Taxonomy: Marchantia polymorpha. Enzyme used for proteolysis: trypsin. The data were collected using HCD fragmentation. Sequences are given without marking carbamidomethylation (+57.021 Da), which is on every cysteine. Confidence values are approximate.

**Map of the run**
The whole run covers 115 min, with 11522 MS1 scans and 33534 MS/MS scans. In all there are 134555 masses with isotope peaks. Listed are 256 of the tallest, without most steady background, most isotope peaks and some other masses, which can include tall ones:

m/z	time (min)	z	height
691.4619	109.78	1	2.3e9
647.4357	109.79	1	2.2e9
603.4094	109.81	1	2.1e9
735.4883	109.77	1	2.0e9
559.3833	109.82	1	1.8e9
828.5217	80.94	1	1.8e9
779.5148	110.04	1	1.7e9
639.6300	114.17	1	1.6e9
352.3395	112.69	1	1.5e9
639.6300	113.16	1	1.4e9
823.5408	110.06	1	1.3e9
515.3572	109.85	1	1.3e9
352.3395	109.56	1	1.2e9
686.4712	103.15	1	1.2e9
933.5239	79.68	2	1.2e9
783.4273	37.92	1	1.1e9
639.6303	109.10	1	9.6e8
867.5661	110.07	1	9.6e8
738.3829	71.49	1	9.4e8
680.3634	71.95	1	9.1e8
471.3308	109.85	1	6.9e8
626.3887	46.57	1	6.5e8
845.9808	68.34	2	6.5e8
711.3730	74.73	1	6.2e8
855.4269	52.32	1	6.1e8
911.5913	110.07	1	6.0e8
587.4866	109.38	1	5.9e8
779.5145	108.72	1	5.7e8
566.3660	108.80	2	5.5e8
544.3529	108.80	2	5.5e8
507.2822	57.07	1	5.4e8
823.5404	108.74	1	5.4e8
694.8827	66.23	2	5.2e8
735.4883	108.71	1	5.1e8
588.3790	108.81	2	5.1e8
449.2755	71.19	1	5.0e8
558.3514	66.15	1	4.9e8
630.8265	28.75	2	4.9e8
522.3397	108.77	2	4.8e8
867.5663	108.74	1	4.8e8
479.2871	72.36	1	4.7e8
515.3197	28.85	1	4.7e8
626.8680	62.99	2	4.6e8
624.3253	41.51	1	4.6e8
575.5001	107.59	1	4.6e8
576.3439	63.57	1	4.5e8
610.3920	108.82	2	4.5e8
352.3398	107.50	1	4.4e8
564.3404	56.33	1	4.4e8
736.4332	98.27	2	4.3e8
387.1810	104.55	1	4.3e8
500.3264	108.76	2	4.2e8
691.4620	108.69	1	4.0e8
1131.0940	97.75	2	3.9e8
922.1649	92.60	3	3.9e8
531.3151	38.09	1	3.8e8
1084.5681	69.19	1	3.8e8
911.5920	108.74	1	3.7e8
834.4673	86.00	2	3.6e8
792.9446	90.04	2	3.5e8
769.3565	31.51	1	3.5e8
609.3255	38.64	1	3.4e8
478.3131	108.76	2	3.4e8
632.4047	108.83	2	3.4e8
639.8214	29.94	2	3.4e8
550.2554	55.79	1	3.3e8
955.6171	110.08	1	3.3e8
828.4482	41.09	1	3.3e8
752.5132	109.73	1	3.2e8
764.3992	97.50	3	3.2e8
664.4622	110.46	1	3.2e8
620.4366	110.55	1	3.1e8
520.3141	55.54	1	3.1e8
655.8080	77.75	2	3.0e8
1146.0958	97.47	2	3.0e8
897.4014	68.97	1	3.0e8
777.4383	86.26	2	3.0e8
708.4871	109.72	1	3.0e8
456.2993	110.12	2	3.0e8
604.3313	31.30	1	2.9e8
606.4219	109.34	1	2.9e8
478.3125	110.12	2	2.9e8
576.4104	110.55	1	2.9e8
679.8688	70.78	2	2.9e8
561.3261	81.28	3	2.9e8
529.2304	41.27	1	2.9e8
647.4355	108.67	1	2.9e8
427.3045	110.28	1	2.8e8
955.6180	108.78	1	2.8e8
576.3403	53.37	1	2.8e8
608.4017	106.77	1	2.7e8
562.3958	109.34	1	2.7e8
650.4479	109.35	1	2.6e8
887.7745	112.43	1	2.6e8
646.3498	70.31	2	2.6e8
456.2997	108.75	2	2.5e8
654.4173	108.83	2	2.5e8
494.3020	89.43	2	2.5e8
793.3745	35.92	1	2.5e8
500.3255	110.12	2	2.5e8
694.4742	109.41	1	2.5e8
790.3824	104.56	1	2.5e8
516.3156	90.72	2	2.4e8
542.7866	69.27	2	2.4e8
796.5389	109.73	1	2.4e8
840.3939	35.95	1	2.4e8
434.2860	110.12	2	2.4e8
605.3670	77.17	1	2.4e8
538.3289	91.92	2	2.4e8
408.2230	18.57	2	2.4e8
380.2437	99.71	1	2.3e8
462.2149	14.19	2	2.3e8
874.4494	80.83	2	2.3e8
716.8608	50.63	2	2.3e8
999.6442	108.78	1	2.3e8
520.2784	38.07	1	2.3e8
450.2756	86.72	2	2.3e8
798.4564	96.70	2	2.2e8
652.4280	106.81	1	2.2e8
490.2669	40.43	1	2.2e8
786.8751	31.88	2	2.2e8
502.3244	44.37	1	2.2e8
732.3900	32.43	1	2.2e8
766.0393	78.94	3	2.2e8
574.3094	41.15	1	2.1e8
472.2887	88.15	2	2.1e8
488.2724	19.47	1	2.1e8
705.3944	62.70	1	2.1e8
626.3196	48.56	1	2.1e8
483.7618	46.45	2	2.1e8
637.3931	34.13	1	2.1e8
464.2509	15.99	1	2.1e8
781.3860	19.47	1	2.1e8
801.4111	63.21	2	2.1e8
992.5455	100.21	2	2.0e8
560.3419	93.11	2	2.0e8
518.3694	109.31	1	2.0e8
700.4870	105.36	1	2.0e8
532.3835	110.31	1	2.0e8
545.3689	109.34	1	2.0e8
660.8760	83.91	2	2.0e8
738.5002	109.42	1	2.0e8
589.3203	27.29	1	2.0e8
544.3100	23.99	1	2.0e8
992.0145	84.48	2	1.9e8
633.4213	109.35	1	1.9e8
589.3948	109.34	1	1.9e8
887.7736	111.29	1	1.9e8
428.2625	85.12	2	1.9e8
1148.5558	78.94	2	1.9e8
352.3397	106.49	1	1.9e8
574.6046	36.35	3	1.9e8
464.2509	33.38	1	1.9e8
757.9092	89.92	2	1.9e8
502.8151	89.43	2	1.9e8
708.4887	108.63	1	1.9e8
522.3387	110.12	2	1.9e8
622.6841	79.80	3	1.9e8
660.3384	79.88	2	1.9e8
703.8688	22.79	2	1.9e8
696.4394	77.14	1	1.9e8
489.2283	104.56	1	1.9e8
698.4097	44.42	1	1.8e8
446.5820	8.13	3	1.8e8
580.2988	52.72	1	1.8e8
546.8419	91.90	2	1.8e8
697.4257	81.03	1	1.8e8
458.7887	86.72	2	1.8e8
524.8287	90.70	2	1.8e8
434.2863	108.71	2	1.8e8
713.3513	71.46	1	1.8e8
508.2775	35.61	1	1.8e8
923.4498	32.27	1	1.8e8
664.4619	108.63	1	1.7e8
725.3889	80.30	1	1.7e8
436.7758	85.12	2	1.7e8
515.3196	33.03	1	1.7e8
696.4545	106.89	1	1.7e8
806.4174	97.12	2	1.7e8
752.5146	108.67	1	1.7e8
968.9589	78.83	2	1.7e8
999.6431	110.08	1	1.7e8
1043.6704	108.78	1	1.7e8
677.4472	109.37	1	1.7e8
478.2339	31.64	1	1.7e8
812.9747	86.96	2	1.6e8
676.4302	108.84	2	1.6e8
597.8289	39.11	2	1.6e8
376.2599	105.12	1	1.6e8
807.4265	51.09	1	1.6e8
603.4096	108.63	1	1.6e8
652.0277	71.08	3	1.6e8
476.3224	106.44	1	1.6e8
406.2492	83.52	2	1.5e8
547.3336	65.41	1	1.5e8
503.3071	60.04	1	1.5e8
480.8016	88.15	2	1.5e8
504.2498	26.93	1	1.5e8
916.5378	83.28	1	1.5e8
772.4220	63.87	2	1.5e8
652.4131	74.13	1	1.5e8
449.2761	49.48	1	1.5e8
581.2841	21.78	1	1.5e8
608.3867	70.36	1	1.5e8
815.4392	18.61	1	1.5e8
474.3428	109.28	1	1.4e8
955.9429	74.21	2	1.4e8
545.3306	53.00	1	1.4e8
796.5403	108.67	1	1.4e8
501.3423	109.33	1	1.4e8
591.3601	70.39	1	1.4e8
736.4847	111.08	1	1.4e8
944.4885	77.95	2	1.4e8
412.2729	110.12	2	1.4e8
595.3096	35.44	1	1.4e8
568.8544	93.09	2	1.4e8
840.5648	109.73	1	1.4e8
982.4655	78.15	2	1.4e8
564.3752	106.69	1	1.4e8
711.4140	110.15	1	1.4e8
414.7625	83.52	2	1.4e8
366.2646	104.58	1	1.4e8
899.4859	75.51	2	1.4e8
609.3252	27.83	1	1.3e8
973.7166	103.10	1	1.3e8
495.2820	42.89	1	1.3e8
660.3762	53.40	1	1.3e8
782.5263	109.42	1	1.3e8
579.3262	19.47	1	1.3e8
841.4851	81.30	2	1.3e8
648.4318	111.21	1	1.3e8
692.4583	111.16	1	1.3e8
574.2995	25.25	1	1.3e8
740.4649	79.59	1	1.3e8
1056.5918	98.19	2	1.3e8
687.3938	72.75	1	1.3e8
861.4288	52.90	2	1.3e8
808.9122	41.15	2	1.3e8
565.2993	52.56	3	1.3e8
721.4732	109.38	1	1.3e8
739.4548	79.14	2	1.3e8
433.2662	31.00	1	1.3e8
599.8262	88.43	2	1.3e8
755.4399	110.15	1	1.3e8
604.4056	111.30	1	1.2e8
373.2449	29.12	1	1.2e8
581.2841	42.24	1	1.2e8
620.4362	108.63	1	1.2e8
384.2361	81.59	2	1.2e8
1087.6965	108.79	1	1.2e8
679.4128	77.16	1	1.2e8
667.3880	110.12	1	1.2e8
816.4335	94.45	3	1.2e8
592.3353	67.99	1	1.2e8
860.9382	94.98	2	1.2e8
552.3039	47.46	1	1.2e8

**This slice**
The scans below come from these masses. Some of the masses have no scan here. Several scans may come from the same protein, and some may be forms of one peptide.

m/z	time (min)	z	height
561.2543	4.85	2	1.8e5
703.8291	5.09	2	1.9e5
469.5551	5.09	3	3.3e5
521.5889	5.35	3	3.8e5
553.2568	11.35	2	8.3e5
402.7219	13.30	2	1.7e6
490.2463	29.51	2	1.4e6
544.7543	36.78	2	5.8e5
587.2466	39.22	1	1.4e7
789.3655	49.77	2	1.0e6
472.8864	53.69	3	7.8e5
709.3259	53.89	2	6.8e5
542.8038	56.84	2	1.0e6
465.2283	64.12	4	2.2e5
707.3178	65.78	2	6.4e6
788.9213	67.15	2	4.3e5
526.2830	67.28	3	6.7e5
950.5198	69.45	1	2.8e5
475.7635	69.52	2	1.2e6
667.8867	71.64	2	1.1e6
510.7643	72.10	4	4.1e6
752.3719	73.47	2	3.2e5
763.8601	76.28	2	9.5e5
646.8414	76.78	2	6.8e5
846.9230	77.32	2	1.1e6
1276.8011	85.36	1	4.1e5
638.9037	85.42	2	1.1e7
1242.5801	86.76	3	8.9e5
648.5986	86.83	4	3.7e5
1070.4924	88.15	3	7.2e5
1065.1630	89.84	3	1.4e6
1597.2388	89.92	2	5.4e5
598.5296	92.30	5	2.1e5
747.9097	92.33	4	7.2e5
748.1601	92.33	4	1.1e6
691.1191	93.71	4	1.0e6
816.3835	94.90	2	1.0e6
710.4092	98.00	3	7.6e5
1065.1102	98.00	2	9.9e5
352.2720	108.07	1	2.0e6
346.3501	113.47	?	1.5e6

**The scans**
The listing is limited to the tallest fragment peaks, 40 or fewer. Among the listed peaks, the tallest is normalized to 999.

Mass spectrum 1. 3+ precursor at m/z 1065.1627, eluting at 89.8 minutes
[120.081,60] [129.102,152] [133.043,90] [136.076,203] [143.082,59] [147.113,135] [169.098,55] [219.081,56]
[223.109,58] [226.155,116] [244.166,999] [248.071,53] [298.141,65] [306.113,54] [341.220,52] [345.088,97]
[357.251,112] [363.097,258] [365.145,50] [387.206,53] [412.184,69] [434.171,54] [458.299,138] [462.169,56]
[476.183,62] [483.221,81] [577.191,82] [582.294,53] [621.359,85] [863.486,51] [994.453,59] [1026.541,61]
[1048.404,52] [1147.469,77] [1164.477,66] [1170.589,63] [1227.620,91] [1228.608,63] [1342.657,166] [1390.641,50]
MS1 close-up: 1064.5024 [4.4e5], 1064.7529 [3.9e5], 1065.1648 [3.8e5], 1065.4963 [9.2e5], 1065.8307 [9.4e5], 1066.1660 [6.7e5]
Putative peptide: SMSYNPAENAVLICSDVDGGSYELYTIPK - near certain
Protein: Coatomer subunit alpha (AXG93_3671s1210, A0A176WJ72)
Annotated peaks: y1-H2O at 129.102, immonium C(cam) at 133.043, immonium Y at 136.076, y1 at 147.113, int PA at 169.098, b2 at 219.081, y2-H2O at 226.155, y2 at 244.166, int CS at 248.071, int PAE at 298.141, b3 at 306.113, int CSD-H2O at 345.088, y3 at 357.251, int CSD at 363.097, int SYN at 365.145, int LIC at 387.206, int NPAE at 412.184, y4 at 458.299, int CSDV at 462.169, int ICSD at 476.183, int PAENA at 483.221, y5 at 621.359, y7 at 863.486, y8 at 1026.541, b10-NH3 at 1048.404, b11-NH3 at 1147.469, b11 at 1164.477, y10 at 1170.589, y11 at 1227.620, y12 at 1342.657, b13 at 1390.641

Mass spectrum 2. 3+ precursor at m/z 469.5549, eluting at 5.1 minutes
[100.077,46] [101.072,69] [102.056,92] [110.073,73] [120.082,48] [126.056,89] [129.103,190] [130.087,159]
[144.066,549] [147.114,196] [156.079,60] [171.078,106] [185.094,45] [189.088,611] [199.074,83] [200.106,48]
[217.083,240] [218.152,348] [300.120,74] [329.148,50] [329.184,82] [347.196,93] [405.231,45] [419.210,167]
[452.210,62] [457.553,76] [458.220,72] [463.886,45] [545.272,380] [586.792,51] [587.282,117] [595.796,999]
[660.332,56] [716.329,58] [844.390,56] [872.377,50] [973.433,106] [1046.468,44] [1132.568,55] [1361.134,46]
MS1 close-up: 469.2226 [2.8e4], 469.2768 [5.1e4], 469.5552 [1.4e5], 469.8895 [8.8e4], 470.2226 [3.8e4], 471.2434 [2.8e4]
Putative peptide: DTTGRSENAQEAK - near certain
Protein: Coatomer subunit alpha (AXG93_3671s1210, A0A176WJ72)
Annotated peaks: immonium Q at 101.072, immonium E at 102.056, y1-H2O at 129.103, y1-NH3 at 130.087, y1 at 147.114, a2 at 189.088, b2-H2O at 199.074, int AQ at 200.106, b2 at 217.083, y2 at 218.152, b3-H2O at 300.120, int AQE at 329.148, y3-H2O at 329.184, y3 at 347.196, precursor-NH3^3+ at 463.886, y10^2+ at 545.272, y11-H2O^2+ at 586.792, y11-NH3^2+ at 587.282, y11^2+ at 595.796, y6 at 660.332

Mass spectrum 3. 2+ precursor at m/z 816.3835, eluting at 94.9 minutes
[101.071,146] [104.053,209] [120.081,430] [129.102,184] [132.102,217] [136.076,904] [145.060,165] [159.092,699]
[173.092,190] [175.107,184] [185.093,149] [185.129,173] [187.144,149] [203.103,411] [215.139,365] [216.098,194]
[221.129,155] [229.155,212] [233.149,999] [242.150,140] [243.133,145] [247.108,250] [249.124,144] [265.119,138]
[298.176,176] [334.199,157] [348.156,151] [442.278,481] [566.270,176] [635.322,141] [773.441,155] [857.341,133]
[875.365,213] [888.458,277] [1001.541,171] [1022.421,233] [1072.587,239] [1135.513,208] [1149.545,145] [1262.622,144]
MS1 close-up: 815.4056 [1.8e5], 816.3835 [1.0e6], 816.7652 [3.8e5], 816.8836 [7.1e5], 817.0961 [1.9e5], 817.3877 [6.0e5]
Putative peptide: SGAWDDSGVFIYTTL - near certain
Protein: Coatomer subunit alpha (AXG93_3671s1210, A0A176WJ72)
Annotated peaks: immonium F at 120.081, y1 at 132.102, immonium Y at 136.076, b2 at 145.060, immonium W at 159.092, int TT-CO at 175.107, int TT-H2O at 185.093, int TT at 203.103, y2-H2O at 215.139, b3 at 216.098, y2 at 233.149, int YT-H2O at 247.108, int YT at 265.119, y3 at 334.199, b9-H2O at 857.341, b10 at 1022.421, b11 at 1135.513

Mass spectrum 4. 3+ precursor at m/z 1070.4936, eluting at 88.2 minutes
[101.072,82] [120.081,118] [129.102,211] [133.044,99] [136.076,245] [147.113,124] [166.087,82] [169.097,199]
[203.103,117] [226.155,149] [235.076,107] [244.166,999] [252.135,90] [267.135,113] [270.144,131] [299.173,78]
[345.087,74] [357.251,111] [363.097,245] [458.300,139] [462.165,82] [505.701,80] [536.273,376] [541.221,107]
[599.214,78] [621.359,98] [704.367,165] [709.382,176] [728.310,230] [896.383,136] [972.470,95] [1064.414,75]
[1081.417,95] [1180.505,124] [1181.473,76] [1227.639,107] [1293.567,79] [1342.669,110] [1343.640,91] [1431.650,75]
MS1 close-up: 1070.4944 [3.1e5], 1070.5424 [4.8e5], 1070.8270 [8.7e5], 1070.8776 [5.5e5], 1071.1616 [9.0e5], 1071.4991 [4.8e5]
Compared with scan 1, the neutral mass is about 15.99 Da heavier. Recurring here: that scan's y1, y2, y3, y4, y5, y11 and y12. Shifted by that mass: that scan's b2 to 235.076.
Putative peptide: SM(+15.99)SYNPAENAVLICSDVDGGSYELYTIPK - very likely
Protein: Coatomer subunit alpha (AXG93_3671s1210, A0A176WJ72)
Annotated peaks: y1-H2O at 129.102, immonium C(cam) at 133.044, immonium Y at 136.076, y1 at 147.113, int PA at 169.097, y2-H2O at 226.155, b2 at 235.076, y2 at 244.166, int CSD-H2O at 345.087, y3 at 357.251, int CSD at 363.097, y4 at 458.300, int CSDV at 462.165, b5 at 599.214, y5 at 621.359, b10-NH3 at 1064.414, b10 at 1081.417, b11 at 1180.505, y11 at 1227.639, b12 at 1293.567, y12 at 1342.669

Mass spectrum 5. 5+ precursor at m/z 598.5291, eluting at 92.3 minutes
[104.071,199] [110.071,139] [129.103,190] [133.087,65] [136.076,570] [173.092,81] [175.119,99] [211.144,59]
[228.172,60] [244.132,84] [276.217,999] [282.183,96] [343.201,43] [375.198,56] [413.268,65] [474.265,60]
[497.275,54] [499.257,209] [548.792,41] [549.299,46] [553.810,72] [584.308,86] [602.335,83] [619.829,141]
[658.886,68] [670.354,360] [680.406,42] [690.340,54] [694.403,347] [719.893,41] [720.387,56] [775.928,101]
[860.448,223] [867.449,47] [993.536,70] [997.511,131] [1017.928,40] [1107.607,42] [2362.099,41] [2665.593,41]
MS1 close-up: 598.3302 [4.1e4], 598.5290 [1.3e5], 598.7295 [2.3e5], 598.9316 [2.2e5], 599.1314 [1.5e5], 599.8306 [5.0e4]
Putative peptide: VKILEESGHLPLAYVTAAVHGLTDVAER - near certain
Protein: Coatomer subunit alpha (AXG93_3671s1210, A0A176WJ72)
Annotated peaks: immonium H at 110.071, immonium Y at 136.076, int TA at 173.092, y1 at 175.119, b2-NH3 at 211.144, b2 at 228.172, int TAA at 244.132, int PLA at 282.183, int VTAA at 343.201, y3 at 375.198, y4 at 474.265, b9^2+ at 497.275, y9^2+ at 499.257, y10^2+ at 548.792, b10^2+ at 553.810, y11^2+ at 584.308, b11^2+ at 602.335, y12^2+ at 619.829, b12^2+ at 658.886, y13^2+ at 670.354, y6 at 690.340, b13^2+ at 694.403, y14^2+ at 719.893, b14^2+ at 775.928, y8 at 860.448, b9 at 993.536, y9 at 997.511

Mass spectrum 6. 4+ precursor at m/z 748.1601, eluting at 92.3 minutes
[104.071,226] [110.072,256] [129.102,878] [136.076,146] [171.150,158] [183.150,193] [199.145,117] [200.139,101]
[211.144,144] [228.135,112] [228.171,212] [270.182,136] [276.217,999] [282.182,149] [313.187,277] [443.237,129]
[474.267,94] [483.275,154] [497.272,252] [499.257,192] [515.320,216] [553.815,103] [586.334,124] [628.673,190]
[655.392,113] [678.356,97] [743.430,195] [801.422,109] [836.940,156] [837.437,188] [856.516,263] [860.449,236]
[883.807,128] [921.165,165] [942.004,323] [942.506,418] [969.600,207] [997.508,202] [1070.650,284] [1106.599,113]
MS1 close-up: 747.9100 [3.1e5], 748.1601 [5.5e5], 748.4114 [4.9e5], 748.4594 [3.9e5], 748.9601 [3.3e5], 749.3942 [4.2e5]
Putative peptide: VKILEESGHLPLAYVTAAVHGLTDVAER picked at isotope +1 - very likely
Protein: Coatomer subunit alpha (AXG93_3671s1210, A0A176WJ72)
Annotated peaks: immonium H at 110.072, immonium Y at 136.076, b2-NH3 at 211.144, b2 at 228.171, int PLA at 282.182, y4 at 474.267, b9^2+ at 497.272, y9^2+ at 499.257, b10^2+ at 553.815, y15^2+ at 801.422, y16^2+ at 836.940, y16^2+ isotope at 837.437, y8 at 860.449, y26^3+ at 921.165, y18^2+ at 942.004, y18^2+ isotope at 942.506, y9 at 997.508

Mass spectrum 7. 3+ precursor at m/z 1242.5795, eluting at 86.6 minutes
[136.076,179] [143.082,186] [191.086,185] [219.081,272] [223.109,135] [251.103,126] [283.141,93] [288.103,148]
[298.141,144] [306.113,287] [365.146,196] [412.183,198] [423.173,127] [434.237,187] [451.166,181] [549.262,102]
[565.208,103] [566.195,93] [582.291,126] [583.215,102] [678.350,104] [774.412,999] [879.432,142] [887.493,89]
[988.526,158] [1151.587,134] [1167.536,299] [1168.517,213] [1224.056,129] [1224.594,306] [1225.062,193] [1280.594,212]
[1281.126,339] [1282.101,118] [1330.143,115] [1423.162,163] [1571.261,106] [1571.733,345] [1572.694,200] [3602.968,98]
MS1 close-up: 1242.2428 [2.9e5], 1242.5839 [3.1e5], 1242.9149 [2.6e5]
Putative peptide: SMSYNPAENAVLICSDVDGGSYELYTIPKDTTGR picked at isotope +2 - very likely
Protein: Coatomer subunit alpha (AXG93_3671s1210, A0A176WJ72)
Annotated peaks: immonium Y at 136.076, a2 at 191.086, b2 at 219.081, int SY-CO at 223.109, int SY at 251.103, int NPA at 283.141, b3-H2O at 288.103, int PAE at 298.141, b3 at 306.113, int SYN at 365.146, int NPAE at 412.183, y4 at 434.237, b4-H2O at 451.166, y5 at 549.262, b5-H2O at 565.208, b5-NH3 at 566.195, int PAENAV at 582.291, b5 at 583.215, y7 at 774.412, y16^2+ at 879.432, y8 at 887.493, y9 at 988.526, y10 at 1151.587, y21^2+ at 1167.536, y22^2+ at 1224.056, y23^2+ at 1280.594, y24^2+ at 1330.143, y29^2+ at 1571.261

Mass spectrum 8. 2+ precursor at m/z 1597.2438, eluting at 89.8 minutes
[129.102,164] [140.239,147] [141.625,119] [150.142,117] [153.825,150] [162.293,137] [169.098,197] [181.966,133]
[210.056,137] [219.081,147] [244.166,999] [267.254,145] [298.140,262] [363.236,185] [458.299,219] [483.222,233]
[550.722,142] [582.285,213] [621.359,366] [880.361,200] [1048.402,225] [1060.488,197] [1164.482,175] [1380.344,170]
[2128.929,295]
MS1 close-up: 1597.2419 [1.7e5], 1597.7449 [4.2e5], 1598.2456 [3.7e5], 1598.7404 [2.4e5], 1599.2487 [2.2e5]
The same neutral mass as scan 1, at another charge and at about the same time. Shared peaks include scan 1's b2, b11, y2, y4 and y5.
Putative peptide: SMSYNPAENAVLICSDVDGGSYELYTIPK - toss-up
Protein: Coatomer subunit alpha (AXG93_3671s1210, A0A176WJ72), if the peptide is right
Annotated peaks: y1-H2O at 129.102, int PA at 169.098, b2 at 219.081, y2 at 244.166, int PAE at 298.140, y4 at 458.299, int PAENA at 483.222, y5 at 621.359, b8 at 880.361, b10-NH3 at 1048.402, b11 at 1164.482

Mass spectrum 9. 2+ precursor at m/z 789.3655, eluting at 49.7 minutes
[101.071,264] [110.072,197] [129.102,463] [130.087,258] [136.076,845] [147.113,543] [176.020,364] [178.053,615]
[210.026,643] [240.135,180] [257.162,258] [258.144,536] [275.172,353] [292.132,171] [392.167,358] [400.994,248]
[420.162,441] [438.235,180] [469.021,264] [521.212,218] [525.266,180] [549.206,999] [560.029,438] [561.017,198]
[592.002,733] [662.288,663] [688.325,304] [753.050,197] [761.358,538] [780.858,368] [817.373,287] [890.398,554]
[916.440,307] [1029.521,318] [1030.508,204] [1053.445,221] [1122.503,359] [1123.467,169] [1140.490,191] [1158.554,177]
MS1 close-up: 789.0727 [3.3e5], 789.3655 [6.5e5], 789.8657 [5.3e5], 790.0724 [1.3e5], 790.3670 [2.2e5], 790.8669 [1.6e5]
Putative peptide: (-17.03)-QGNHEIVEYSYQK - near certain
Protein: Coatomer subunit alpha (AXG93_3671s1210, A0A176WJ72)
Annotated peaks: immonium Q at 101.071, immonium H at 110.072, y1-H2O at 129.102, y1-NH3 at 130.087, immonium Y at 136.076, y1 at 147.113, y2-H2O at 257.162, y2-NH3 at 258.144, y2 at 275.172, int YQ at 292.132, a4 at 392.167, b4 at 420.162, y3 at 438.235, a5 at 521.212, y4 at 525.266, b5 at 549.206, b6 at 662.288, y5 at 688.325, b7 at 761.358, precursor-NH3^2+ at 780.858, y6 at 817.373, b8 at 890.398, y7 at 916.440, y8 at 1029.521, b10-NH3 at 1123.467, b10 at 1140.490, y9 at 1158.554

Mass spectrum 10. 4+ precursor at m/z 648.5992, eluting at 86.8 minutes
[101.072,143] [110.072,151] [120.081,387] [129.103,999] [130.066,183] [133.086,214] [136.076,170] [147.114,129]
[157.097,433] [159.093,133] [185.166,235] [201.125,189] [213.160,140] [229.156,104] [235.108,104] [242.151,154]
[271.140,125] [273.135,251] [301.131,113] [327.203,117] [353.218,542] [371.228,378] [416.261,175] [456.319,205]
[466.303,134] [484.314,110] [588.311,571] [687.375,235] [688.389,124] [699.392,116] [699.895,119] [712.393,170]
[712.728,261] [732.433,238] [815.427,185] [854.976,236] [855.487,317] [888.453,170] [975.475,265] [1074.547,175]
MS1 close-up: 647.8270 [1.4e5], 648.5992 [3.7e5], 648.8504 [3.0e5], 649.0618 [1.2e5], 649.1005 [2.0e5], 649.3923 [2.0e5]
Putative peptide: GVNWAAFHPTLPLIVSGADDRQVK - very likely
Protein: Coatomer subunit alpha (AXG93_3671s1210, A0A176WJ72)
Annotated peaks: immonium Q at 101.072, immonium H at 110.072, immonium F at 120.081, a2 at 129.103, y1 at 147.114, b2 at 157.097, immonium W at 159.093, y2-NH3 at 229.156, b3 at 271.140, y13^2+ at 699.392, y13^2+ isotope at 699.895, y20^3+ at 712.393, y20^3+ isotope at 712.728, y16^2+ at 854.976, y8 at 888.453, y9 at 975.475, y10 at 1074.547

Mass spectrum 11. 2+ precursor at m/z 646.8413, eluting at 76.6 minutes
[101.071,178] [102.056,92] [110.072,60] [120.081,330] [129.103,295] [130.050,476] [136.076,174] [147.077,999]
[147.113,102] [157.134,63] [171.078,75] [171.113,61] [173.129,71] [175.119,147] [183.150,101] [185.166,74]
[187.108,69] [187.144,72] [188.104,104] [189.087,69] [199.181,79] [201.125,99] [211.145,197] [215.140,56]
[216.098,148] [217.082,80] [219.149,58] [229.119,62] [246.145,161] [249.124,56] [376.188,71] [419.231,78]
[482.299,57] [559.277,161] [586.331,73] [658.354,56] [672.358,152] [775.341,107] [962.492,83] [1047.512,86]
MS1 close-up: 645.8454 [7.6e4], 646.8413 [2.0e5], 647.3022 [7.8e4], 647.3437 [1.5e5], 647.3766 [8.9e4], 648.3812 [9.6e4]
Putative peptide: SEDKVILFDVQ - near certain
Protein: Coatomer subunit alpha (AXG93_3671s1210, A0A176WJ72)
Annotated peaks: immonium Q at 101.071, immonium E at 102.056, immonium F at 120.081, y1-NH3 at 130.050, y1 at 147.077, a2 at 189.087, b2 at 217.082, y2-NH3 at 229.119, y2 at 246.145, int LFD at 376.188, b5 at 559.277, b6 at 672.358

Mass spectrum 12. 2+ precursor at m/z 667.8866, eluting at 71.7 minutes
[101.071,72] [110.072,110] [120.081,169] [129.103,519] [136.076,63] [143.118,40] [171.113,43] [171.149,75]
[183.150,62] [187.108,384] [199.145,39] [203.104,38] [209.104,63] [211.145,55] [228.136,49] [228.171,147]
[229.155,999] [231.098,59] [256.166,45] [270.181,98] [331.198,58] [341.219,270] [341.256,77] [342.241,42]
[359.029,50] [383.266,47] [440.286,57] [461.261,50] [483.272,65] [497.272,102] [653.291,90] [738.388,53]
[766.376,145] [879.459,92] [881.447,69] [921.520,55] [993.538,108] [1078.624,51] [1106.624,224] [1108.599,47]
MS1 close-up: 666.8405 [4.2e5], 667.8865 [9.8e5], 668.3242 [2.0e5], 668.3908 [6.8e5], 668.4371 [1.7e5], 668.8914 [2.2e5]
Relative to scan 5, the neutral mass is about 1653.85 Da lighter. Recurring here: scan 5's b2, b9 and b9^2+.
Putative peptide: VKILEESGHLPL - likely
Protein: Coatomer subunit alpha (AXG93_3671s1210, A0A176WJ72), if the peptide is right
Annotated peaks: immonium H at 110.072, b2-NH3 at 211.145, b2 at 228.171, y2 at 229.155, b3 at 341.256, y3 at 342.241, b9^2+ at 497.272, y8 at 881.447, b9 at 993.538, a10 at 1078.624, b10 at 1106.624

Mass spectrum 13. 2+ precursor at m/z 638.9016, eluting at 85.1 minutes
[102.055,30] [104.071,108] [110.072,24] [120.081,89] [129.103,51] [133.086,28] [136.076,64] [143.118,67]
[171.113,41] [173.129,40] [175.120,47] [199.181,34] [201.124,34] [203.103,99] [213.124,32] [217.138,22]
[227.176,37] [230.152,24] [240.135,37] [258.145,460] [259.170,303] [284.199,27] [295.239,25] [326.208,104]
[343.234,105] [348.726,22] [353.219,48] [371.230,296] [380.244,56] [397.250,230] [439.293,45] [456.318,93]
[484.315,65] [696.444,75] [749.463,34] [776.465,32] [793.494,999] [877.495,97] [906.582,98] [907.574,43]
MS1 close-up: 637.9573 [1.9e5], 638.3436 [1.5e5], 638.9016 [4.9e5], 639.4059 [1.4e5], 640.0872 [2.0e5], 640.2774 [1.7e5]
Putative peptide: SGLLLPPTPILR - very likely
Protein: Coatomer subunit alpha (AXG93_3671s1210, A0A176WJ72)
Annotated peaks: int GL-CO at 143.118, int GL at 171.113, y1 at 175.120, int LL-CO at 199.181, int LL at 227.176, a3 at 230.152, b3-H2O at 240.135, b3 at 258.145, int GLL at 284.199, a4 at 343.234, y6^2+ at 348.726, b4-H2O at 353.219, b4 at 371.230, y7^2+ at 397.250, a5 at 456.318, b5 at 484.315, y6 at 696.444, y7-NH3 at 776.465, y7 at 793.494, y8 at 906.582

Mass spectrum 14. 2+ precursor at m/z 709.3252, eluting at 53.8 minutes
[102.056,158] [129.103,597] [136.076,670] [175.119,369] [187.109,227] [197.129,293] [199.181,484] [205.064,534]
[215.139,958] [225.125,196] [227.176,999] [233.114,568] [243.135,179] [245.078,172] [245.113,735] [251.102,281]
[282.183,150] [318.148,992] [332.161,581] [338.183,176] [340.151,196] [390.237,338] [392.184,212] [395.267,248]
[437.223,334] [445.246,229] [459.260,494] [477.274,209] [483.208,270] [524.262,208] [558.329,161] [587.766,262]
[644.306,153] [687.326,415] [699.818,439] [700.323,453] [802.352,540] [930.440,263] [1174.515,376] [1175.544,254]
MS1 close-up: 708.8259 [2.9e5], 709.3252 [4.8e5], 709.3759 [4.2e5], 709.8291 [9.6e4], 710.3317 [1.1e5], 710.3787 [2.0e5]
Putative peptide: EIDEKDYWYR picked at isotope +1 - near certain
Protein: Coatomer subunit alpha (AXG93_3671s1210, A0A176WJ72)
Annotated peaks: a1 at 102.056, immonium Y at 136.076, y1 at 175.119, a2 at 215.139, b2-H2O at 225.125, b2 at 243.135, y2 at 338.183, b3-H2O at 340.151, y3 at 524.262, y8^2+ at 587.766, y9^2+ at 644.306, y4 at 687.326, precursor-H2O^2+ at 699.818, precursor-H2O^2+ isotope at 700.323, y5 at 802.352, y6 at 930.440, y8 at 1174.515

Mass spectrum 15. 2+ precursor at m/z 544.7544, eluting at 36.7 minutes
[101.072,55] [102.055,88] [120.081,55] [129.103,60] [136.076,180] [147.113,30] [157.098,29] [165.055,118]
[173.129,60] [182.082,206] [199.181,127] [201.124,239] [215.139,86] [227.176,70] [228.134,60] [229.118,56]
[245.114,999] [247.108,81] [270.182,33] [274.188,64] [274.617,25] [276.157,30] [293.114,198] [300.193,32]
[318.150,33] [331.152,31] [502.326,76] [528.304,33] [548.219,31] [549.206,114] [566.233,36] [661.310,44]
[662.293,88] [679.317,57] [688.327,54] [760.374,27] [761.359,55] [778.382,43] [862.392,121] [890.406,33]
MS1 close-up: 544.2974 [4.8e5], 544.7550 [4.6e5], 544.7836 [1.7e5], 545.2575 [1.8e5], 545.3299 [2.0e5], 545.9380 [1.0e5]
Putative peptide: QGNHEIVEY - near certain
Protein: Coatomer subunit alpha (AXG93_3671s1210, A0A176WJ72)
Annotated peaks: a1 at 101.072, immonium E at 102.055, immonium Y at 136.076, y1 at 182.082, b5-H2O^2+ at 274.617, y2-H2O at 293.114, b6-H2O^2+ at 331.152, b5-H2O at 548.219, b5-NH3 at 549.206, b5 at 566.233, b6-H2O at 661.310, b6-NH3 at 662.293, b6 at 679.317, b7-H2O at 760.374, b7-NH3 at 761.359, b7 at 778.382, b8-NH3 at 890.406

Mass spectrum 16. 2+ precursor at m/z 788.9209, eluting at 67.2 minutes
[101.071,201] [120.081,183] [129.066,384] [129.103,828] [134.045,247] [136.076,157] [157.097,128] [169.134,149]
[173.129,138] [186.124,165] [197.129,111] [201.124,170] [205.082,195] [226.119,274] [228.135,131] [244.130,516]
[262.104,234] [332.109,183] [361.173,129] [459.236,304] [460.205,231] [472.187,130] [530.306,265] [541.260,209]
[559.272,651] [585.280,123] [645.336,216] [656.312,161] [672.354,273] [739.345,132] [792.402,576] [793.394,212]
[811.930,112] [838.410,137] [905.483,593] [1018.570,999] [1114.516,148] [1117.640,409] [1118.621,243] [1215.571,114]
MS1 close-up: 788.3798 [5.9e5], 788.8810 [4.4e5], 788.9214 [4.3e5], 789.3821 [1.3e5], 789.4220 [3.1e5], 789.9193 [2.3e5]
Compared with scan 11, this peptide measures about 284.16 Da heavier. The peaks in common include scan 11's b5 and b6. Shifted by that mass: that scan's y2 to 530.306 (y4 here).
Putative peptide: SEDKVILFDVQQR - near certain
Protein: Coatomer subunit alpha (AXG93_3671s1210, A0A176WJ72)
Annotated peaks: immonium Q at 101.071, immonium F at 120.081, int VQ at 228.135, int DK at 244.130, b3 at 332.109, b4 at 460.205, y4 at 530.306, b5-H2O at 541.260, b5 at 559.272, y5 at 645.336, b6 at 672.354, y6 at 792.402, y7 at 905.483, y8 at 1018.570, y9 at 1117.640

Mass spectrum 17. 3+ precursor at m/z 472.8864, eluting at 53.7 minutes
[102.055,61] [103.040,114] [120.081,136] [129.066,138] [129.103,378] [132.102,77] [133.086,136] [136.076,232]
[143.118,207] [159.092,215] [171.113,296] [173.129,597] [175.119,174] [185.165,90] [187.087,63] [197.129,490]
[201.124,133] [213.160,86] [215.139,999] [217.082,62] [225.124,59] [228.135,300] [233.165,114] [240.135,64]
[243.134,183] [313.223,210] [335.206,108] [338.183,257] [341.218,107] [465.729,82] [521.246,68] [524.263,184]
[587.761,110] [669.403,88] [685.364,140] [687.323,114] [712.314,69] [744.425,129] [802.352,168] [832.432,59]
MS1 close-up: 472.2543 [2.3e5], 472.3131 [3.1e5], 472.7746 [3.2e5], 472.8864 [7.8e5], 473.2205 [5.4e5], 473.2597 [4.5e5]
Putative peptide: EIDEKDYWYR - near certain
Protein: Coatomer subunit alpha (AXG93_3671s1210, A0A176WJ72)
Annotated peaks: a1 at 102.055, immonium Y at 136.076, immonium W at 159.092, y1 at 175.119, a2 at 215.139, b2-H2O at 225.124, b2 at 243.134, y2 at 338.183, y6^2+ at 465.729, y7-H2O^2+ at 521.246, y3 at 524.263, y8^2+ at 587.761, y4 at 687.323, b6-H2O at 712.314, y5 at 802.352

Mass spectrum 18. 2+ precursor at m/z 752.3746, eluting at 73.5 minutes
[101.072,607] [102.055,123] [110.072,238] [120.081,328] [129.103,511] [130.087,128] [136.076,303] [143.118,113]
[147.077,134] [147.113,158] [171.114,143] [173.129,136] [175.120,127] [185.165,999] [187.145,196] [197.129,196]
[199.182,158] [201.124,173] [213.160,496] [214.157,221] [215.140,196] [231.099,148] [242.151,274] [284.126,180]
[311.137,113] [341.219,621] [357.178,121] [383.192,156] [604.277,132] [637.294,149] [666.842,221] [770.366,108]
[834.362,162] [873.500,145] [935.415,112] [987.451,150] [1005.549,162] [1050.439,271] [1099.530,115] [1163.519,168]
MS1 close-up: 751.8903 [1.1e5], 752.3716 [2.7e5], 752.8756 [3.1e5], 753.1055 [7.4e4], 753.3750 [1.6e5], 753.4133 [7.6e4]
Putative peptide: VIQIDTTEYM(+15.99)FK - near certain
Protein: Coatomer subunit alpha (AXG93_3671s1210, A0A176WJ72)
Annotated peaks: immonium Q at 101.072, immonium E at 102.055, immonium F at 120.081, y1-H2O at 129.103, y1-NH3 at 130.087, immonium Y at 136.076, y1 at 147.113, a2 at 185.165, b2 at 213.160, int TE at 231.099, int IQ at 242.151, b3 at 341.219, int QID at 357.178, y4 at 604.277, y10-H2O^2+ at 637.294, y6-CH4SO at 770.366, y6 at 834.362, y7 at 935.415, y8 at 1050.439, y9-CH4SO at 1099.530, y9 at 1163.519

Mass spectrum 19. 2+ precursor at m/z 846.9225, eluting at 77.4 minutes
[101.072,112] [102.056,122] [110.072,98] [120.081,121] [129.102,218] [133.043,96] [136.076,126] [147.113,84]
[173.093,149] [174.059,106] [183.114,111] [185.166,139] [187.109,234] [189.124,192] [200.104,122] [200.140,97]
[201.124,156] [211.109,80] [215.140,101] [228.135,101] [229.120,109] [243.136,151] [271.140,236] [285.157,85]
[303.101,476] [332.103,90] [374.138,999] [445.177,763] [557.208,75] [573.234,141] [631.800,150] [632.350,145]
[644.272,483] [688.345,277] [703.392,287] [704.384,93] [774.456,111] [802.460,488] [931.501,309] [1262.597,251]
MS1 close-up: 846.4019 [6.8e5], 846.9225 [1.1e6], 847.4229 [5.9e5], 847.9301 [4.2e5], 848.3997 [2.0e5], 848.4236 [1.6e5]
Putative peptide: TRFNLAVECGNIEVA - near certain
Protein: Coatomer subunit alpha (AXG93_3671s1210, A0A176WJ72)
Annotated peaks: immonium E at 102.056, immonium F at 120.081, immonium C(cam) at 133.043, y2 at 189.124, int GNI at 285.157, int CGN at 332.103, b11^2+ at 631.800, b5 at 632.350, b12^2+ at 688.345, b6 at 703.392, b7 at 802.460, b8 at 931.501, b11 at 1262.597

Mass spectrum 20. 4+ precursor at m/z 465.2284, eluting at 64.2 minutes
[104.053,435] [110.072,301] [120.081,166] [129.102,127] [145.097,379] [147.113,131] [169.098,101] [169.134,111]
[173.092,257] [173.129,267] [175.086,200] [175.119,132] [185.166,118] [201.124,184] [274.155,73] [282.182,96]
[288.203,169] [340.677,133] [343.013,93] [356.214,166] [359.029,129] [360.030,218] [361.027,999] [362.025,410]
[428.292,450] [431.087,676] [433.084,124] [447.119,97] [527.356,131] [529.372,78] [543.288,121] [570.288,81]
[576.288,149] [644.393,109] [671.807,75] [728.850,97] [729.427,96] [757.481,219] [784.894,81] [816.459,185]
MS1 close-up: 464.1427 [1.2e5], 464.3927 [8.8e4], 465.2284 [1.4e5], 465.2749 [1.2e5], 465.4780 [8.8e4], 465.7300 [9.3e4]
Putative peptide: MGTLIDRFDEHDGPVR - very likely
Protein: Coatomer subunit alpha (AXG93_3671s1210, A0A176WJ72)
Annotated peaks: immonium M at 104.053, immonium H at 110.072, immonium F at 120.081, y1 at 175.119, y6^2+ at 340.677, y5 at 543.288, y15^3+ at 576.288, y11^2+ at 671.807, y13^2+ at 784.894

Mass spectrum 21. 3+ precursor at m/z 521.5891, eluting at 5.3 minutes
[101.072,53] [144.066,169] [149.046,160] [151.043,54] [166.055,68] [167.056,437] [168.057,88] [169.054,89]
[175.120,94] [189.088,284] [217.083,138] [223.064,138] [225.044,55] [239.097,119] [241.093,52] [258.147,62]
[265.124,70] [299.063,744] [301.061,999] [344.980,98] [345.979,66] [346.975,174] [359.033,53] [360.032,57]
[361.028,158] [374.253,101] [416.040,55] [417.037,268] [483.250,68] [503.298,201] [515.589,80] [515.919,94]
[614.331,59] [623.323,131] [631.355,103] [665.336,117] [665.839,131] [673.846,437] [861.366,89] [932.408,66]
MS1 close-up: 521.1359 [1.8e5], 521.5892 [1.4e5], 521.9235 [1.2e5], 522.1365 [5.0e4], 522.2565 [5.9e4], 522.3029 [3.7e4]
Against scan 2, the neutral mass is about 156.10 Da heavier. Recurring here: scan 2's b2. Shifted by that mass, divided by the ion's charge: that scan's y2 to 374.253 (y3 here), y3 to 503.298 (y4 here), y10^2+ to 623.323 (y11^2+ here), y11^2+ to 673.846 (y12^2+ here).
Putative peptide: DTTGRSENAQEAKR - near certain
Protein: Coatomer subunit alpha (AXG93_3671s1210, A0A176WJ72)
Annotated peaks: immonium Q at 101.072, y1 at 175.120, a2 at 189.088, b2 at 217.083, y3 at 374.253, y13^3+ at 483.250, y4 at 503.298, precursor-H2O^3+ at 515.589, precursor-NH3^3+ at 515.919, y5-NH3 at 614.331, y11^2+ at 623.323, y5 at 631.355, y12-NH3^2+ at 665.336, y12-NH3^2+ isotope at 665.839, y12^2+ at 673.846, b8 at 861.366, b9 at 932.408

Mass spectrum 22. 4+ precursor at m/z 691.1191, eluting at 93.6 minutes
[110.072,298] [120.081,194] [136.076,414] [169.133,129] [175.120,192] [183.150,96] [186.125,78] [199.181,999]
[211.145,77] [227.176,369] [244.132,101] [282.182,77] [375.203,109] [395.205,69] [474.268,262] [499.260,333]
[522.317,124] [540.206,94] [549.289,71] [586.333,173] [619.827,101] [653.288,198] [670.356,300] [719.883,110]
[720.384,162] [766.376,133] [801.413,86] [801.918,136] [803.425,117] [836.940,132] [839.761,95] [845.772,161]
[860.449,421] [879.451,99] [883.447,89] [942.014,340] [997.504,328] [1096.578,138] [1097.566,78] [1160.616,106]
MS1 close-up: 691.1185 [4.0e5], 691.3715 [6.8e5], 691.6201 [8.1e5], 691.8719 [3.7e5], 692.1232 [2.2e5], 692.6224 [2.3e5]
Compared with scan 5, this peptide measures about 227.16 Da lighter. The peaks in common include that scan's y3, y4, y8, y9, y9^2+, y12^2+, y13^2+ and y14^2+. Shifted by that mass: that scan's b9 to 766.376 (b7 here).
Putative peptide: ILEESGHLPLAYVTAAVHGLTDVAER - near certain
Protein: Coatomer subunit alpha (AXG93_3671s1210, A0A176WJ72)
Annotated peaks: immonium H at 110.072, immonium Y at 136.076, y1 at 175.120, int LP-CO at 183.150, a2 at 199.181, int LP at 211.145, b2 at 227.176, int TAA at 244.132, int PLA at 282.182, y3 at 375.203, int SGHL at 395.205, y4 at 474.268, y9^2+ at 499.260, y12^2+ at 619.827, y13^2+ at 670.356, y14^2+ at 719.883, y14^2+ isotope at 720.384, b7 at 766.376, y15^2+ at 801.413, y15^2+ isotope at 801.918, y7 at 803.425, y16^2+ at 836.940, y24^3+ at 845.772, y8 at 860.449, b8 at 879.451, y25^3+ at 883.447, y18^2+ at 942.014, y9 at 997.504, y10 at 1096.578, b11 at 1160.616

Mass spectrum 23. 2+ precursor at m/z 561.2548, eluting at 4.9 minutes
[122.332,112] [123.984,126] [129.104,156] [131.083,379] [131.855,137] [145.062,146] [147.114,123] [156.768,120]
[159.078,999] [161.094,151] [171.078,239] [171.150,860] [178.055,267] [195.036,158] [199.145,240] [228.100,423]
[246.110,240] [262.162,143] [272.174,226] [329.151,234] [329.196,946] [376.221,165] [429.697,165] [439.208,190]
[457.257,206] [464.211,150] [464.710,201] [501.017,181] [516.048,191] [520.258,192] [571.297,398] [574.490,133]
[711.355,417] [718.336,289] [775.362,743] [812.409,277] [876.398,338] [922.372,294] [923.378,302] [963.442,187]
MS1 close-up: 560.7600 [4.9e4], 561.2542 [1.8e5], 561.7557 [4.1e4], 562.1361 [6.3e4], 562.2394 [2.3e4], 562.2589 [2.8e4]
Putative peptide: TGSTGM(+15.99)NQGPR - near certain
Protein: Coatomer subunit alpha (AXG93_3671s1210, A0A176WJ72)
Annotated peaks: a2 at 131.083, int GS at 145.062, b2 at 159.078, b3-H2O at 228.100, b3 at 246.110, y2 at 272.174, b4-H2O at 329.151, y3 at 329.196, y8-H2O^2+ at 429.697, y4 at 457.257, y5 at 571.297, y7-CH4SO at 711.355, y6 at 718.336, y7 at 775.362, y8-CH4SO at 812.409, y8 at 876.398, y9 at 963.442

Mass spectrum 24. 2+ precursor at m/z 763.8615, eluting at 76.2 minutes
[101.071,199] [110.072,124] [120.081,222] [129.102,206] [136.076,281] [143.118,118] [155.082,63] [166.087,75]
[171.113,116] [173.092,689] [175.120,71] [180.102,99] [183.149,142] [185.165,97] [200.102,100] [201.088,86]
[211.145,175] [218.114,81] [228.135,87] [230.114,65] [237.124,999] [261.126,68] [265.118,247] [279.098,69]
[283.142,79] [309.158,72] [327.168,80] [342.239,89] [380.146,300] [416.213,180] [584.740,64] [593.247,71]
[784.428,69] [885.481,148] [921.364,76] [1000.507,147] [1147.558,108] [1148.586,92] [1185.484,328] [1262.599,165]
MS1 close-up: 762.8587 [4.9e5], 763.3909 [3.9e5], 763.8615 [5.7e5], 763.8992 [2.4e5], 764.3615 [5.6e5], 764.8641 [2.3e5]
Putative peptide: TYDFDTGRDNPLI - near certain
Protein: Coatomer subunit alpha (AXG93_3671s1210, A0A176WJ72)
Annotated peaks: immonium F at 120.081, immonium Y at 136.076, int PL-CO at 183.149, int PL at 211.145, a2 at 237.124, b2 at 265.118, int YD at 279.098, y3 at 342.239, b3 at 380.146, b10^2+ at 593.247, y7 at 784.428, y8 at 885.481, y9 at 1000.507, b10 at 1185.484, y11 at 1262.599

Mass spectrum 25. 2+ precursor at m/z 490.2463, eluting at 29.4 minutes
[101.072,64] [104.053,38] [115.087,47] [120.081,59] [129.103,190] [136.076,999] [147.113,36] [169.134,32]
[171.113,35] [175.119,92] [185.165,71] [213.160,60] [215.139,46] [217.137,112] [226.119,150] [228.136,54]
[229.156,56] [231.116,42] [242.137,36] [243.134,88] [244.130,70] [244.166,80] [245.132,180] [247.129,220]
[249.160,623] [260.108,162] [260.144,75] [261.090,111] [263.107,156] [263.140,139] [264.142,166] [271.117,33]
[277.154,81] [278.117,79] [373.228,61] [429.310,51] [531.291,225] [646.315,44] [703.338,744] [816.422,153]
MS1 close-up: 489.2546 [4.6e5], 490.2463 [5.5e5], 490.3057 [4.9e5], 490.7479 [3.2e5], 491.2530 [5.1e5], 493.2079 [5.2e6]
Putative peptide: YLGDVQER - near certain
Protein: Coatomer subunit alpha (AXG93_3671s1210, A0A176WJ72)
Annotated peaks: immonium Q at 101.072, immonium Y at 136.076, int LG at 171.113, y1 at 175.119, int VQ at 228.136, a2 at 249.160, b2 at 277.154, y4 at 531.291, y5 at 646.315, y6 at 703.338, y7 at 816.422

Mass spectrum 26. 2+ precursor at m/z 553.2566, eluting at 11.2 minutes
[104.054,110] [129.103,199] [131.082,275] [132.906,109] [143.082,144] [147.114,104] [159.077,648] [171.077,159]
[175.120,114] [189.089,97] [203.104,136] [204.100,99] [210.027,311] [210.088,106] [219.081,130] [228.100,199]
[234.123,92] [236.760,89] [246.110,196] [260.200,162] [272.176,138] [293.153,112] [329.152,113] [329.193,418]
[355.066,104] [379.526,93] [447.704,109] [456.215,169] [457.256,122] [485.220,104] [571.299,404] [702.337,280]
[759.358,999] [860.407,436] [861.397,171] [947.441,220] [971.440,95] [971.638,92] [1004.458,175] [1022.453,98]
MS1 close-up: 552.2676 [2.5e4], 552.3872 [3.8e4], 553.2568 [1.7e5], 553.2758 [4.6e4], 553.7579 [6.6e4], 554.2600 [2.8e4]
Relative to scan 23, this peptide measures about 16.00 Da lighter. The peaks in common include scan 23's b2, b3, y2, y3, y4 and y5. Moved by the same mass: that scan's y6 to 702.337, y7 to 759.358, y8 to 860.407, y9 to 947.441.
Putative peptide: TGSTGMNQGPR - near certain
Protein: Coatomer subunit alpha (AXG93_3671s1210, A0A176WJ72)
Annotated peaks: immonium M at 104.054, a2 at 131.082, b2 at 159.077, int ST-H2O at 171.077, y1 at 175.120, int ST at 189.089, b3-H2O at 228.100, b3 at 246.110, y2 at 272.176, y3 at 329.193, y4 at 457.256, y5 at 571.299, y6 at 702.337, y7 at 759.358, y8 at 860.407, y9 at 947.441, y10 at 1004.458

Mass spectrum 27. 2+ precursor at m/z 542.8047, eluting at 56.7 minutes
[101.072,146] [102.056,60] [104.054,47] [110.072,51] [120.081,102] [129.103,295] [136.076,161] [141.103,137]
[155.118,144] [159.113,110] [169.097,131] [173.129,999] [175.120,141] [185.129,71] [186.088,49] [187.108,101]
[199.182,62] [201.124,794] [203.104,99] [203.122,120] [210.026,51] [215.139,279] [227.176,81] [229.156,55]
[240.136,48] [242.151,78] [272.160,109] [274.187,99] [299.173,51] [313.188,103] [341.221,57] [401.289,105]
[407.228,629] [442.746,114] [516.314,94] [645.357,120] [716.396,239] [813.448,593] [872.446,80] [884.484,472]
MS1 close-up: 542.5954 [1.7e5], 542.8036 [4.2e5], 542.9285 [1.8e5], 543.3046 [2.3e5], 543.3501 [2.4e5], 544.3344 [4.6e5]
Putative peptide: TVAPAEDILR - near certain
Protein: Coatomer subunit alpha (AXG93_3671s1210, A0A176WJ72)
Annotated peaks: immonium E at 102.056, int AP-CO at 141.103, int AP at 169.097, a2 at 173.129, y1 at 175.120, int IL-CO at 199.182, b2 at 201.124, int IL at 227.176, int APA at 240.136, b3 at 272.160, y3 at 401.289, y7^2+ at 407.228, y8^2+ at 442.746, y4 at 516.314, y5 at 645.357, y6 at 716.396, y7 at 813.448, y8 at 884.484

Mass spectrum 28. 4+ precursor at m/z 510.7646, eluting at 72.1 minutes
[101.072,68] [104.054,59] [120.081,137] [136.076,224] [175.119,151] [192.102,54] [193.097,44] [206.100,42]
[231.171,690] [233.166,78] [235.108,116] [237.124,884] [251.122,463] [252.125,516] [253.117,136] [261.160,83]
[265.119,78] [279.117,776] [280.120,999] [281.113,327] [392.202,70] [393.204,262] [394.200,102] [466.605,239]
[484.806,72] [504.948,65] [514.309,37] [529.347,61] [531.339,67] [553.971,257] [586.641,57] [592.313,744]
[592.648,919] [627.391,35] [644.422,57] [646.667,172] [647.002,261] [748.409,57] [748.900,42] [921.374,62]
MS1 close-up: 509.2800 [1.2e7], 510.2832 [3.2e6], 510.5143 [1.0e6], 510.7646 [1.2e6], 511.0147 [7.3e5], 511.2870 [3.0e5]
Putative peptide: TYDFDTGRDNPLISIRR picked at isotope +1 - near certain
Protein: Coatomer subunit alpha (AXG93_3671s1210, A0A176WJ72)
Annotated peaks: immonium F at 120.081, immonium Y at 136.076, y1 at 175.119, a2 at 237.124, b2 at 265.119, y12^3+ at 466.605, y8^2+ at 484.806, y13^3+ at 504.948, y4-NH3 at 514.309, y4 at 531.339, y14^3+ at 553.971, y15^3+ at 592.313, y15^3+ isotope at 592.648, y5-NH3 at 627.391, y5 at 644.422, y16^3+ at 646.667, y16^3+ isotope at 647.002, y13-NH3^2+ at 748.409

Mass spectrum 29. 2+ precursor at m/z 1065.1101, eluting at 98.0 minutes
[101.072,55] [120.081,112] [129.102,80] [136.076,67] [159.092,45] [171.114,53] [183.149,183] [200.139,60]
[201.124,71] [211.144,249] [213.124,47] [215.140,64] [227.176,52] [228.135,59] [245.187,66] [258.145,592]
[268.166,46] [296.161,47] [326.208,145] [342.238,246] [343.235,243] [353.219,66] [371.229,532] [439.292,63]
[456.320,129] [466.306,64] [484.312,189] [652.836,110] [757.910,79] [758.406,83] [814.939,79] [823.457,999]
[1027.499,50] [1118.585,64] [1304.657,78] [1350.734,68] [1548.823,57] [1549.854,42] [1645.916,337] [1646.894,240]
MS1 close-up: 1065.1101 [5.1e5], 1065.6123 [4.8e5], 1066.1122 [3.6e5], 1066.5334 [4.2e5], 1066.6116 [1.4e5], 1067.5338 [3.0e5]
Against scan 13, this peptide measures about 852.42 Da heavier. Recurring here: scan 13's b3, b4 and b5. Shifted by that mass, divided by the ion's charge: that scan's y7 to 1645.916 (y14 here), y7^2+ to 823.457 (y14^2+ here).
Putative peptide: SGLLLPPTPILRDNNWPLL - very likely
Protein: Coatomer subunit alpha (AXG93_3671s1210, A0A176WJ72)
Annotated peaks: immonium W at 159.092, int GL at 171.114, int LP-CO at 183.149, int LP at 211.144, y2-H2O at 227.176, y2 at 245.187, b3 at 258.145, int PPT at 296.161, y3 at 342.238, a4 at 343.235, b4-H2O at 353.219, b4 at 371.229, a5 at 456.320, b5-H2O at 466.306, b5 at 484.312, y14-NH3^2+ at 814.939, y14^2+ at 823.457, y11 at 1350.734, y14 at 1645.916

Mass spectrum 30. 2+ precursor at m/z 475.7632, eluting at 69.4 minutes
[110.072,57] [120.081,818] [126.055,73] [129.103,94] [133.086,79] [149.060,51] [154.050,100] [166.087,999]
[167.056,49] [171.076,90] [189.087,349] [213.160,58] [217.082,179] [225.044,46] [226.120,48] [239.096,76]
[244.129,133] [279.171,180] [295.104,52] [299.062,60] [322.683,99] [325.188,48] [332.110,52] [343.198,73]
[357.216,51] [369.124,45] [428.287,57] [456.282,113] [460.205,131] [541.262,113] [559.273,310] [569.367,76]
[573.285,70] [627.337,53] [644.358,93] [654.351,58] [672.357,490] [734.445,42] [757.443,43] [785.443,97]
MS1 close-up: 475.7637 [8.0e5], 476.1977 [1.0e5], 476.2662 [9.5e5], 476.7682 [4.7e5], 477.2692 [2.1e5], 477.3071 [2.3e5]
Relative to scan 11, this peptide measures about 342.16 Da lighter. The peaks in common include that scan's b2, b5 and b6.
Putative peptide: SEDKVILF - near certain
Protein: Coatomer subunit alpha (AXG93_3671s1210, A0A176WJ72)
Annotated peaks: immonium F at 120.081, y1 at 166.087, a2 at 189.087, int VI at 213.160, b2 at 217.082, int DK at 244.129, y2 at 279.171, b3 at 332.110, int DKV at 343.198, int DKVI at 456.282, b4 at 460.205, b5-H2O at 541.262, b5 at 559.273, a6 at 644.358, b6-H2O at 654.351, b6 at 672.357, y6 at 734.445, a7 at 757.443, b7 at 785.443

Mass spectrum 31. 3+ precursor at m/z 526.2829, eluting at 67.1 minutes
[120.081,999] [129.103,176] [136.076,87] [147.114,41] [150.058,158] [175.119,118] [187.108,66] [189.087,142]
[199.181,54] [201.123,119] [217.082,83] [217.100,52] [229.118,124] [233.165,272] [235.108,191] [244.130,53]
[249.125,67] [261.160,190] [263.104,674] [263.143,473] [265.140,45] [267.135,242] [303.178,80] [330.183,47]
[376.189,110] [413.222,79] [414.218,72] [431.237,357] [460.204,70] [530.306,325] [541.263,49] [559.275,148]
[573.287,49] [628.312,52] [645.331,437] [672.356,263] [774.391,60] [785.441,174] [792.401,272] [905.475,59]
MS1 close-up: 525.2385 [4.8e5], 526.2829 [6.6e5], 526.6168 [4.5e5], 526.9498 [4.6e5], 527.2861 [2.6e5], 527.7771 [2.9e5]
Same neutral mass as scan 16, in a different charge state and at about the same time. The peaks in common include that scan's b4, b5, b6, y4, y5 and y6.
Putative peptide: SEDKVILFDVQQR - near certain
Protein: Coatomer subunit alpha (AXG93_3671s1210, A0A176WJ72)
Annotated peaks: immonium F at 120.081, y1 at 175.119, a2 at 189.087, b2 at 217.082, int LF-CO at 233.165, int FD-CO at 235.108, int DK at 244.130, int LF at 261.160, int FD at 263.104, y2 at 303.178, int LFD at 376.189, y3 at 431.237, b4 at 460.204, y4 at 530.306, b5-H2O at 541.263, b5 at 559.275, y5-NH3 at 628.312, y5 at 645.331, b6 at 672.356, y6-H2O at 774.391, b7 at 785.441, y6 at 792.401

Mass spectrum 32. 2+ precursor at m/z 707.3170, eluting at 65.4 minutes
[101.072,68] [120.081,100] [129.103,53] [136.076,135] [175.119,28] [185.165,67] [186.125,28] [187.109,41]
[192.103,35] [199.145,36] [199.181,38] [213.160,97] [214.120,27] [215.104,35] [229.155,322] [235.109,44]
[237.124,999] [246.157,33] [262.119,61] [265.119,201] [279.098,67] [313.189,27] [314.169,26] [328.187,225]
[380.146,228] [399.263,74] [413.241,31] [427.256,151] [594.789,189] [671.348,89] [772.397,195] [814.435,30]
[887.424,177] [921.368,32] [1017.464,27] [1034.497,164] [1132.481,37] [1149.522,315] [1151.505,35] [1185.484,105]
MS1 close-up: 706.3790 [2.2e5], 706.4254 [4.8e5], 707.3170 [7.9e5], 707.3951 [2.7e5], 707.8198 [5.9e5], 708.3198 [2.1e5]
Against scan 24, the neutral mass is about 113.09 Da lighter. The peaks in common include that scan's b2, b3 and b10. Shifted by that mass: that scan's y3 to 229.155 (y2 here), y7 to 671.348 (y6 here), y8 to 772.397 (y7 here), y9 to 887.424 (y8 here), y11 to 1149.522 (y10 here).
Putative peptide: TYDFDTGRDNPL - near certain
Protein: Coatomer subunit alpha (AXG93_3671s1210, A0A176WJ72)
Annotated peaks: immonium F at 120.081, immonium Y at 136.076, y2 at 229.155, a2 at 237.124, b2 at 265.119, int YD at 279.098, b3 at 380.146, y6 at 671.348, y7 at 772.397, y8 at 887.424, y9-NH3 at 1017.464, y9 at 1034.497, y10 at 1149.522, b10 at 1185.484

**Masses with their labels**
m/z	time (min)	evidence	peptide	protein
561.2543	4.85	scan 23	TGSTGM(+15.99)NQGPR	Coatomer subunit alpha (A0A176WJ72)
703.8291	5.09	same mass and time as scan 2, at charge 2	DTTGRSENAQEAK	Coatomer subunit alpha (A0A176WJ72)
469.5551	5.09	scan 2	DTTGRSENAQEAK	Coatomer subunit alpha (A0A176WJ72)
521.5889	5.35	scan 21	DTTGRSENAQEAKR	Coatomer subunit alpha (A0A176WJ72)
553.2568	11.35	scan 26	TGSTGMNQGPR	Coatomer subunit alpha (A0A176WJ72)
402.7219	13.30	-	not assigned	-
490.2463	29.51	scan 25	YLGDVQER	Coatomer subunit alpha (A0A176WJ72)
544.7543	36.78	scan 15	QGNHEIVEY	Coatomer subunit alpha (A0A176WJ72)
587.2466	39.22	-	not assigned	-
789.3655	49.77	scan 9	(-17.03)-QGNHEIVEYSYQK	Coatomer subunit alpha (A0A176WJ72)
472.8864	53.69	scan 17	EIDEKDYWYR	Coatomer subunit alpha (A0A176WJ72)
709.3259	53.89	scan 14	EIDEKDYWYR picked at isotope +1	Coatomer subunit alpha (A0A176WJ72)
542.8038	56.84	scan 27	TVAPAEDILR	Coatomer subunit alpha (A0A176WJ72)
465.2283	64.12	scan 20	MGTLIDRFDEHDGPVR	Coatomer subunit alpha (A0A176WJ72)
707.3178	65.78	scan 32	TYDFDTGRDNPL	Coatomer subunit alpha (A0A176WJ72)
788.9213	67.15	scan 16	SEDKVILFDVQQR	Coatomer subunit alpha (A0A176WJ72)
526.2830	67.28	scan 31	SEDKVILFDVQQR	Coatomer subunit alpha (A0A176WJ72)
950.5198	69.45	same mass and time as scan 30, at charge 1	SEDKVILF	Coatomer subunit alpha (A0A176WJ72)
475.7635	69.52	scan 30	SEDKVILF	Coatomer subunit alpha (A0A176WJ72)
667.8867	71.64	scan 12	VKILEESGHLPL (uncertain)	Coatomer subunit alpha (A0A176WJ72), if the peptide is right
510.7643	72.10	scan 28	TYDFDTGRDNPLISIRR picked at isotope +1	Coatomer subunit alpha (A0A176WJ72)
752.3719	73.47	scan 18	VIQIDTTEYM(+15.99)FK	Coatomer subunit alpha (A0A176WJ72)
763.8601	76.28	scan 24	TYDFDTGRDNPLI	Coatomer subunit alpha (A0A176WJ72)
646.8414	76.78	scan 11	SEDKVILFDVQ	Coatomer subunit alpha (A0A176WJ72)
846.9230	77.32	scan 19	TRFNLAVECGNIEVA	Coatomer subunit alpha (A0A176WJ72)
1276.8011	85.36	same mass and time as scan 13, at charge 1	SGLLLPPTPILR	Coatomer subunit alpha (A0A176WJ72)
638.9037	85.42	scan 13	SGLLLPPTPILR	Coatomer subunit alpha (A0A176WJ72)
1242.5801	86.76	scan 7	SMSYNPAENAVLICSDVDGGSYELYTIPKDTTGR picked at isotope +2	Coatomer subunit alpha (A0A176WJ72)
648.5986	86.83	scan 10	GVNWAAFHPTLPLIVSGADDRQVK	Coatomer subunit alpha (A0A176WJ72)
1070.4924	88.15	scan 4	SM(+15.99)SYNPAENAVLICSDVDGGSYELYTIPK	Coatomer subunit alpha (A0A176WJ72)
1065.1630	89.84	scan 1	SMSYNPAENAVLICSDVDGGSYELYTIPK	Coatomer subunit alpha (A0A176WJ72)
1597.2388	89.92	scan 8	SMSYNPAENAVLICSDVDGGSYELYTIPK (uncertain)	Coatomer subunit alpha (A0A176WJ72), if the peptide is right
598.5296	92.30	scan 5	VKILEESGHLPLAYVTAAVHGLTDVAER	Coatomer subunit alpha (A0A176WJ72)
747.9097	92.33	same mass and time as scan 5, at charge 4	VKILEESGHLPLAYVTAAVHGLTDVAER	Coatomer subunit alpha (A0A176WJ72)
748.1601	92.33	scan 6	VKILEESGHLPLAYVTAAVHGLTDVAER picked at isotope +1	Coatomer subunit alpha (A0A176WJ72)
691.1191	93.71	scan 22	ILEESGHLPLAYVTAAVHGLTDVAER	Coatomer subunit alpha (A0A176WJ72)
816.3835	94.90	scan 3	SGAWDDSGVFIYTTL	Coatomer subunit alpha (A0A176WJ72)
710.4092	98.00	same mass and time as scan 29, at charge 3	SGLLLPPTPILRDNNWPLL	Coatomer subunit alpha (A0A176WJ72)
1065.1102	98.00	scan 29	SGLLLPPTPILRDNNWPLL	Coatomer subunit alpha (A0A176WJ72)
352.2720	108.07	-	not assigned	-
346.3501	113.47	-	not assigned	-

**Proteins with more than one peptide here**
- Scans 1, 2, 3, 4, 5, 6, 7, 9, 10, 11, 13, 14, 15, 16, 17, 18, 19, 20, 21, 22, 23, 24, 25, 26, 27, 28, 29, 30, 31 and 32: 25 peptides of Coatomer subunit alpha (AXG93_3671s1210, A0A176WJ72). These scans cover residues 40-55, 171-180, 206-229, 342-412, 471-483, 535-549, 592-603, 650-664, 670-679, 687-699, 741-776 and 794-812 of its 1264 residues. Scans 8 and 12 may belong here too.